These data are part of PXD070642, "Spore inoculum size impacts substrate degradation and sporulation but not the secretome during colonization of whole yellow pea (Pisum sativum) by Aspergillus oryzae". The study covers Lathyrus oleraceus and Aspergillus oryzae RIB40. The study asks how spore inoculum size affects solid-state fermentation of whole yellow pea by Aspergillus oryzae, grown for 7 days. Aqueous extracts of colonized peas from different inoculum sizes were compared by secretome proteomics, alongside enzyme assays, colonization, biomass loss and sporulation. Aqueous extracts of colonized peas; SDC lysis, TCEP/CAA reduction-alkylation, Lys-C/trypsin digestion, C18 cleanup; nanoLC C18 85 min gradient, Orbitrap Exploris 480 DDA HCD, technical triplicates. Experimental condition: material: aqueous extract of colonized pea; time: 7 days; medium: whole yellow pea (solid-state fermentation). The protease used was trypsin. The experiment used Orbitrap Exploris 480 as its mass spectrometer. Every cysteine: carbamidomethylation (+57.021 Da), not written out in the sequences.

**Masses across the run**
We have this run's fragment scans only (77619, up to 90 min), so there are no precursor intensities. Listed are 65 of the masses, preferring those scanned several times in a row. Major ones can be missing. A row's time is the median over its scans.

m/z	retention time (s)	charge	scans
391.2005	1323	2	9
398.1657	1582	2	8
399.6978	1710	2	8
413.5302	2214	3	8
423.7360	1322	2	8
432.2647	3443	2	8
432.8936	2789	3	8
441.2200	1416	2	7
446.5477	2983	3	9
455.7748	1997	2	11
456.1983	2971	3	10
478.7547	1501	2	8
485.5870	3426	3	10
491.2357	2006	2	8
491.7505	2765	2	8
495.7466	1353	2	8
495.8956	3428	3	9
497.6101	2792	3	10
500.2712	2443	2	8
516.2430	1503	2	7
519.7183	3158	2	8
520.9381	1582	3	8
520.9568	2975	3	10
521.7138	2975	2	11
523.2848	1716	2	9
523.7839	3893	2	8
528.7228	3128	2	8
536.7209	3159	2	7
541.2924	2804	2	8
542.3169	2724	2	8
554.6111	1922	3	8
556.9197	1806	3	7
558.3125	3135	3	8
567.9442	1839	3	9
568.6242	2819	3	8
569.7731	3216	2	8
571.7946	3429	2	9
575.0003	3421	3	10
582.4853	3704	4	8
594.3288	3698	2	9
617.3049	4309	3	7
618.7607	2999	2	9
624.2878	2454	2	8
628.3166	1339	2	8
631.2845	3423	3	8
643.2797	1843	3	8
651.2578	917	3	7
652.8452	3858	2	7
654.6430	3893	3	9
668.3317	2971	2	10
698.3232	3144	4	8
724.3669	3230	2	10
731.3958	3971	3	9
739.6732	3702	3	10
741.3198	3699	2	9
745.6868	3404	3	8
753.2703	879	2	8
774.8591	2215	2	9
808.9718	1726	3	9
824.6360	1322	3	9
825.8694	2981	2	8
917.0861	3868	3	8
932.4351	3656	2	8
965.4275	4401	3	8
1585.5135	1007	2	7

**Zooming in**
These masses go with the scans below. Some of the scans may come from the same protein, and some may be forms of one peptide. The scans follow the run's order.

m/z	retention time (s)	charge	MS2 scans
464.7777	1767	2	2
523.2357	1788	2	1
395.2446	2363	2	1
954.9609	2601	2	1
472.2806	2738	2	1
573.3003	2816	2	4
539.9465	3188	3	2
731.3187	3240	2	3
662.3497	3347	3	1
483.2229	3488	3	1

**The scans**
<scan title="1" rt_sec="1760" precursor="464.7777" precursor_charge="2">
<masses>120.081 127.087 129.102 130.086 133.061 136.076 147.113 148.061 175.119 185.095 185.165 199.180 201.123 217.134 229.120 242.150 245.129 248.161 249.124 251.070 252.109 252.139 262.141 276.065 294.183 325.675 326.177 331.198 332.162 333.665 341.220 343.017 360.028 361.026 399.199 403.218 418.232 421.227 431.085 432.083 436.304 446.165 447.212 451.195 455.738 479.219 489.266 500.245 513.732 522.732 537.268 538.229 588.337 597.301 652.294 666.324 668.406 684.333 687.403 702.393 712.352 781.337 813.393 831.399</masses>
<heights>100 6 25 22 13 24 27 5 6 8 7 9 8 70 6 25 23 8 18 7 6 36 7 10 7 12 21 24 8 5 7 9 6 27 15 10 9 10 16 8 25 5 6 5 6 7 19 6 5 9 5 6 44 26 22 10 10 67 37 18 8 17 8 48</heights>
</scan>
Candidate peptides: {"AVAVVDLNK": "likely"}
Source protein: NAC domain-containing protein (KIW84_010984, A0A9D5BC17, Pisum sativum), if the peptide is right
Fragment matches:
mz,ion
588.34,y5
687.40,y6
147.11,y1
242.15,b3
129.10,y1-H2O
130.09,y1-NH3
489.27,y4
668.41,b7
341.22,b4

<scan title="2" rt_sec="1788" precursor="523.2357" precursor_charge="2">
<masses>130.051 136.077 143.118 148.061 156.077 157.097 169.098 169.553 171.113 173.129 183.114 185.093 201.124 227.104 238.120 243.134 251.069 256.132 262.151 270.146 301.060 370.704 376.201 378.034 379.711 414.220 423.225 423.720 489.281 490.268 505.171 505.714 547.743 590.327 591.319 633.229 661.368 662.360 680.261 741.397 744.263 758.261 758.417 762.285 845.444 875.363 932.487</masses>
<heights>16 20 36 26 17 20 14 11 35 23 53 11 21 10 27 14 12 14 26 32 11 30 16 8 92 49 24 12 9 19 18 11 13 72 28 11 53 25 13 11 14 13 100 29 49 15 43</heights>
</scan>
Candidate peptides: {"GLLEQSM(ox)DH": "probable"}
Source protein: hydroxyacid-oxoacid transhydrogenase (AO090003000243, Q2ULW4)
Fragment matches:
mz,ion
143.12,a2
171.11,b2
762.29,y6
505.17,y4
156.08,y1
875.36,y7
744.26,y6-H2O
633.23,y5
Probably mixed in: LSSPATLNSR [z=2] - b2 201.12, y2 262.15, y4 489.28, y5 590.33, y6 661.37, y7 758.42, y8 845.44, y9 932.49

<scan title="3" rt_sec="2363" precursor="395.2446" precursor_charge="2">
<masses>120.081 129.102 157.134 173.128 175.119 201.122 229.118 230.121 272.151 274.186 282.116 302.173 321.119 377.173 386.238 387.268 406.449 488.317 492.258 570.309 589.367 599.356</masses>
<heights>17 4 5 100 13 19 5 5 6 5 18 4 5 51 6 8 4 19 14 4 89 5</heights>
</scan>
Candidate peptides: {"SLTTLVR": "confident"}
Source protein: glucan 1,3-beta-glucosidase (AO090038000279, Q2U2X7)
Fragment matches:
mz,ion
173.13,a2
589.37,y5
201.12,b2
488.32,y4
175.12,y1
387.27,y3
386.24,precursor-H2O²⁺
274.19,y2
302.17,b3

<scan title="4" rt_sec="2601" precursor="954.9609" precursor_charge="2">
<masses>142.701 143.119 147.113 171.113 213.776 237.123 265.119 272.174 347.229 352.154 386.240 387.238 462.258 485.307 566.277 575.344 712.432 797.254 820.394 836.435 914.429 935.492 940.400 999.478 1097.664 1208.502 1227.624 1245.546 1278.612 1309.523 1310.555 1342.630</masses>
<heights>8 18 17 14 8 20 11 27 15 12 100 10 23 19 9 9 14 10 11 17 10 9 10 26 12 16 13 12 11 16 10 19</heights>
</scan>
Candidate peptides: {"TYSANDCNTAVNIVPAAK": "probable"}
Source protein: glucan 1,3-beta-glucosidase (AO090038000279, Q2U2X7)
Fragment matches:
mz,ion
386.24,y4
237.12,a2
485.31,y5
147.11,y1
712.43,y7
352.15,b3
265.12,b2

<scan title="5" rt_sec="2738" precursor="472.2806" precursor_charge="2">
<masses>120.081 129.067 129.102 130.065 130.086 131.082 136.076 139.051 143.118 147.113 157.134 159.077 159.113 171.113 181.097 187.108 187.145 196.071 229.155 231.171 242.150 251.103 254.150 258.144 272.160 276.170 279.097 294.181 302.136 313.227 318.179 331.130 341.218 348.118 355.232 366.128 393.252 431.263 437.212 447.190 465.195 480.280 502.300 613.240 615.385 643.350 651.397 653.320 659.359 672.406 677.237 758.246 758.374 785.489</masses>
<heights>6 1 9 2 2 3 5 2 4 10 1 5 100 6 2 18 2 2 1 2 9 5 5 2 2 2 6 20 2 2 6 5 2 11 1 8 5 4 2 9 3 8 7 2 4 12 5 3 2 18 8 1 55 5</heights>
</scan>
Candidate peptides: {"GTLGLALGNK": "confident"}
Source protein: glucan 1,3-beta-glucosidase (AO090038000279, Q2U2X7)
Fragment matches:
mz,ion
672.41,y7
147.11,y1
129.10,y1-H2O
502.30,y5
318.18,y3
393.25,y8²⁺
785.49,y8
254.15,b3-H2O
159.08,b2
431.26,y4
615.39,y6
131.08,a2
130.09,y1-NH3
272.16,b3

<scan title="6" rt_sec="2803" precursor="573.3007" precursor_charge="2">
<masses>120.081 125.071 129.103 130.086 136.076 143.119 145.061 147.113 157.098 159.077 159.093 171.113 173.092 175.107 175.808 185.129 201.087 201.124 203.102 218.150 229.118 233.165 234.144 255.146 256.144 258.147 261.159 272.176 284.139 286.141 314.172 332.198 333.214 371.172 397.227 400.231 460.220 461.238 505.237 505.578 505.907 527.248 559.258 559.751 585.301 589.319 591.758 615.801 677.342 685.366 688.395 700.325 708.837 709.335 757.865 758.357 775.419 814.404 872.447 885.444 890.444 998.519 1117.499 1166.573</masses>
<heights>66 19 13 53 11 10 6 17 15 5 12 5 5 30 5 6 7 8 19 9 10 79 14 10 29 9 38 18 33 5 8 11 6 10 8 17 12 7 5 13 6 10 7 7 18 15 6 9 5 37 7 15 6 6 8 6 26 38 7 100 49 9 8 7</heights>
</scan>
Candidate peptides: {"FLAELGDQPR": "confident"}
Source protein: hydroxyacid-oxoacid transhydrogenase (AO090003000243, Q2ULW4)
Fragment matches:
mz,ion
885.44,y8
233.17,a2
120.08,imm(F)
814.40,y7
261.16,b2
685.37,y6
272.18,y2
400.23,y3
332.20,b3
255.15,y2-NH3
998.52,y9
314.17,internal LAE
461.24,b4
286.14,internal LGD
Probably mixed in: TTPWLGM(ox)NVDHDVSK [z=3] - y1 147.11, b2 203.10, y2 234.14, y3 333.21, y5 585.30, y6 700.33, y10 1117.50

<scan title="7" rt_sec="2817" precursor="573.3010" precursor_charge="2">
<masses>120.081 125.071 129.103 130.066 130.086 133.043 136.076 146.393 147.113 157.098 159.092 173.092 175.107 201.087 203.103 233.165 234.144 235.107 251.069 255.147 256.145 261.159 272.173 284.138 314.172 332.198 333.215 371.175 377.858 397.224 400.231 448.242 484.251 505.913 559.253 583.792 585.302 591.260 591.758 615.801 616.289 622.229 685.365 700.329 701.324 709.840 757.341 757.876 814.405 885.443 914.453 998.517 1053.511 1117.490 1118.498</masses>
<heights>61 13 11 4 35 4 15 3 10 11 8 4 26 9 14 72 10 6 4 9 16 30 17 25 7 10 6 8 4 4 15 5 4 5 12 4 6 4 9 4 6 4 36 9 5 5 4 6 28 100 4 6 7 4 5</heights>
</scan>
Same precursor as scan 6 and at about the same time. Shared peaks include scan 6's b2, b3, y2, y3, y6, y7, y8 and y9.
Candidate peptides: {"FLAELGDQPR": "confident"}
Source protein: hydroxyacid-oxoacid transhydrogenase (AO090003000243, Q2ULW4)
Fragment matches:
mz,ion
885.44,y8
233.17,a2
120.08,imm(F)
685.37,y6
261.16,b2
814.41,y7
272.17,y2
400.23,y3
332.20,b3
255.15,y2-NH3
201.09,internal AE
314.17,internal LAE
998.52,y9
173.09,internal AE-CO
Probably mixed in: TTPWLGM(ox)NVDHDVSK [z=3] - y1 147.11, b2 203.10, y2 234.14, y3 333.22, y4 448.24, y5 585.30, y6 700.33, y10 1117.49

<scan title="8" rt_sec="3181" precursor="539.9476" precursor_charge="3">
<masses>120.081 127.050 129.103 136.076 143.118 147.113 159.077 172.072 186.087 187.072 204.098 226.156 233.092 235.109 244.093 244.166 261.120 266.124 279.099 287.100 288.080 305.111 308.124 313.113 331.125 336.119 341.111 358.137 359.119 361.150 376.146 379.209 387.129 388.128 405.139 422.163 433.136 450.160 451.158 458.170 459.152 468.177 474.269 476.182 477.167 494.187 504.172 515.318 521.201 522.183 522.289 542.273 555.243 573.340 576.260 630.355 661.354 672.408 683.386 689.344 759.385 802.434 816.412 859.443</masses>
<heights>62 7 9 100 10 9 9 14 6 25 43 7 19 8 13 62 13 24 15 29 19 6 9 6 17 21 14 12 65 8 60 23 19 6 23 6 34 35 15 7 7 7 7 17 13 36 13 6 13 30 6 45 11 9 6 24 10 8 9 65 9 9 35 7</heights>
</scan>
Candidate peptides: {"HQIYFLGEDATVPK": "confident"}
Source protein: DNA, SC103 (AO090103000093, Q2TYV6)
Fragment matches:
mz,ion
136.08,imm(Y)
689.34,b5
120.08,imm(F)
244.17,y2
542.27,b4
816.41,y8
630.36,y6
266.12,b2
379.21,b3
802.43,b6
759.39,y7
129.10,y1-H2O
147.11,y1
226.16,y2-H2O
859.44,b7
515.32,y5

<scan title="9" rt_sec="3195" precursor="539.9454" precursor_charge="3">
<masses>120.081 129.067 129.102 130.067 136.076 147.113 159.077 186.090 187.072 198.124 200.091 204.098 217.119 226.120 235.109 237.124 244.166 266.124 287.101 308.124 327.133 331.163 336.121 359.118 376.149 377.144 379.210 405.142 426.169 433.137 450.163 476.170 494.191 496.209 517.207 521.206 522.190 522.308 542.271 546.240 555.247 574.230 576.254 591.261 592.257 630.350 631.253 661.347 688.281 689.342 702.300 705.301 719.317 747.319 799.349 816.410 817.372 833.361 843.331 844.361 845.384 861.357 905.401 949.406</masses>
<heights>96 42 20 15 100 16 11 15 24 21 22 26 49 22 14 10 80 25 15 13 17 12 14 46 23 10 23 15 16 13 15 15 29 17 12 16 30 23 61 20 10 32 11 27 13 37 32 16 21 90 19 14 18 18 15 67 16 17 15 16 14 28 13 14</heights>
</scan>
The same precursor as scan 8 and at about the same time. The peaks in common include that scan's b2, b3, b4, b5, y1, y2, y6 and y8.
Candidate peptides: {"HQIYFLGEDATVPK": "confident"}
Source protein: DNA, SC103 (AO090103000093, Q2TYV6)
Fragment matches:
mz,ion
136.08,imm(Y)
120.08,imm(F)
689.34,b5
244.17,y2
816.41,y8
542.27,b4
630.35,y6
266.12,b2
379.21,b3
129.10,y1-H2O
661.35,a5
147.11,y1

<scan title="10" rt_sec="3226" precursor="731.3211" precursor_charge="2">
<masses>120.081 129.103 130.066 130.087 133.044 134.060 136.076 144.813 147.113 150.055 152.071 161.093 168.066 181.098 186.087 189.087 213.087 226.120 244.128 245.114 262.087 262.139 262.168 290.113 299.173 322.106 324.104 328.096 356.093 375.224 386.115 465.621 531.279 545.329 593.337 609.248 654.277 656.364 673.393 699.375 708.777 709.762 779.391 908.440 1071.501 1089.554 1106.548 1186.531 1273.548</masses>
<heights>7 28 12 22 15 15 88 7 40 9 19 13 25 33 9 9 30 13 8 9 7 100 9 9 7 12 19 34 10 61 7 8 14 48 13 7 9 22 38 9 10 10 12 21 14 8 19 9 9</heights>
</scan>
Candidate peptides: {"STSDYEADFDALK": "confident"}
Source protein: glucan 1,3-beta-glucosidase (AO090038000279, Q2U2X7)
Fragment matches:
mz,ion
136.08,imm(Y)
147.11,y1
129.10,y1-H2O
130.09,y1-NH3
908.44,y8
1071.50,y9
161.09,a2
593.34,y5
779.39,y7
189.09,b2
1273.55,y11
1186.53,y10
120.08,imm(F)

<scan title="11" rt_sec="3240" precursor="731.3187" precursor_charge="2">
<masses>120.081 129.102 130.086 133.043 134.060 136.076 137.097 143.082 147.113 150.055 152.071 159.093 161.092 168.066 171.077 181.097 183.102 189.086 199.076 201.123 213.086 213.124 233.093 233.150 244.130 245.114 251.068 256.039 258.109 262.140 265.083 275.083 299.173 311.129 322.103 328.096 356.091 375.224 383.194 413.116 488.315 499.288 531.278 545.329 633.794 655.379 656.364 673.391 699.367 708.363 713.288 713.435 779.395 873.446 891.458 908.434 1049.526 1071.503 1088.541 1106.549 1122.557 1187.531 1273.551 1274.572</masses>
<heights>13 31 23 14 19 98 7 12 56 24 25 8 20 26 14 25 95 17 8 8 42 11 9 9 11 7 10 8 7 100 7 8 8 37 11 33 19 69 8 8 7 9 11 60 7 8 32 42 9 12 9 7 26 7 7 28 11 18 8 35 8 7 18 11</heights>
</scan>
The same precursor as scan 10 and at about the same time. Recurring here: scan 10's b2, y1, y7, y8, y9 and y11.
Candidate peptides: {"STSDYEADFDALK": "confident"}
Source protein: glucan 1,3-beta-glucosidase (AO090038000279, Q2U2X7)
Fragment matches:
mz,ion
136.08,imm(Y)
147.11,y1
129.10,y1-H2O
908.43,y8
779.40,y7
130.09,y1-NH3
161.09,a2
1071.50,y9
1273.55,y11
189.09,b2
171.08,b2-H2O
120.08,imm(F)
708.36,y6
258.11,b3-H2O

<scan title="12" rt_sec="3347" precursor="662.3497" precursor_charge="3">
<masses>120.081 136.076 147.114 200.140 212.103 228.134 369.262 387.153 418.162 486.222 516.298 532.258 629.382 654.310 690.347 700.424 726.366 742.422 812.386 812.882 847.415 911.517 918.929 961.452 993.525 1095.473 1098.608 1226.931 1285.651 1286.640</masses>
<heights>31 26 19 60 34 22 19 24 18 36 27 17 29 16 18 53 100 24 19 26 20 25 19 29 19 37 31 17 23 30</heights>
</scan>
Candidate peptides: {"RVLM(ox)LAPNLNEELEAEK": "confident"}
Source protein: hydroxyacid-oxoacid transhydrogenase (AO090003000243, Q2ULW4)
Fragment matches:
mz,ion
726.37,y13-H2O²⁺
200.14,internal NL-CO
700.42,b6
486.22,internal LNEE
212.10,internal PN
120.08,b2-NH3²⁺
629.38,b5
961.45,y8
516.30,b4
911.52,b8
228.13,internal NL
847.42,y7
147.11,y1
369.26,b3
690.35,b12-NH3²⁺

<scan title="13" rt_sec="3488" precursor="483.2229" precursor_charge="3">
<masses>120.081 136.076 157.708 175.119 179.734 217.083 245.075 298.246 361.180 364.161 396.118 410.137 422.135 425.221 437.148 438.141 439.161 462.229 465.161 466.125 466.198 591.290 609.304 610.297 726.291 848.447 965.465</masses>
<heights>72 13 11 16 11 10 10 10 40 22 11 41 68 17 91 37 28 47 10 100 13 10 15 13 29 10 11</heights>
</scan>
Candidate peptides: {"DETHWGLFTADR": "probable"}
Source protein: glucan 1,3-beta-glucosidase (AO090038000279, Q2U2X7)
Fragment matches:
mz,ion
120.08,imm(F)
462.23,y4
361.18,y3
726.29,b6
175.12,y1
609.30,y5
965.47,y8
591.29,y5-H2O
217.08,a2
245.08,b2

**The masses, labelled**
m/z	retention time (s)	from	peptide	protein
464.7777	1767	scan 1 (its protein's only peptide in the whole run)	AVAVVDLNK (uncertain)	NAC domain-containing protein (A0A9D5BC17), if the peptide is right (rests on one peptide)
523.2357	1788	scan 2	GLLEQSM(ox)DH	hydroxyacid-oxoacid transhydrogenase (Q2ULW4)
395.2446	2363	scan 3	SLTTLVR	glucan 1,3-beta-glucosidase (Q2U2X7)
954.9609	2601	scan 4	TYSANDCNTAVNIVPAAK	glucan 1,3-beta-glucosidase (Q2U2X7)
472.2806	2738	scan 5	GTLGLALGNK	glucan 1,3-beta-glucosidase (Q2U2X7)
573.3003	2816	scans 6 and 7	FLAELGDQPR	hydroxyacid-oxoacid transhydrogenase (Q2ULW4)
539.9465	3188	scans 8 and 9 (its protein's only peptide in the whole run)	HQIYFLGEDATVPK	DNA, SC103 (Q2TYV6) (rests on one peptide)
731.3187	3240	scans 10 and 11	STSDYEADFDALK	glucan 1,3-beta-glucosidase (Q2U2X7)
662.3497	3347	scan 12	RVLM(ox)LAPNLNEELEAEK	hydroxyacid-oxoacid transhydrogenase (Q2ULW4)
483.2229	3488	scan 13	DETHWGLFTADR	glucan 1,3-beta-glucosidase (Q2U2X7)

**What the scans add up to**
- Scans 2, 6, 7 and 12: 3 peptides of hydroxyacid-oxoacid transhydrogenase (AO090003000243, Q2ULW4). These scans cover residues 435-444, 468-484 and 489-497 of its 497 residues.
- Scans 3, 4, 5, 10, 11 and 13: 5 peptides of glucan 1,3-beta-glucosidase (AO090038000279, Q2U2X7). These scans cover residues 22-31, 39-76 and 283-294 of its 304 residues.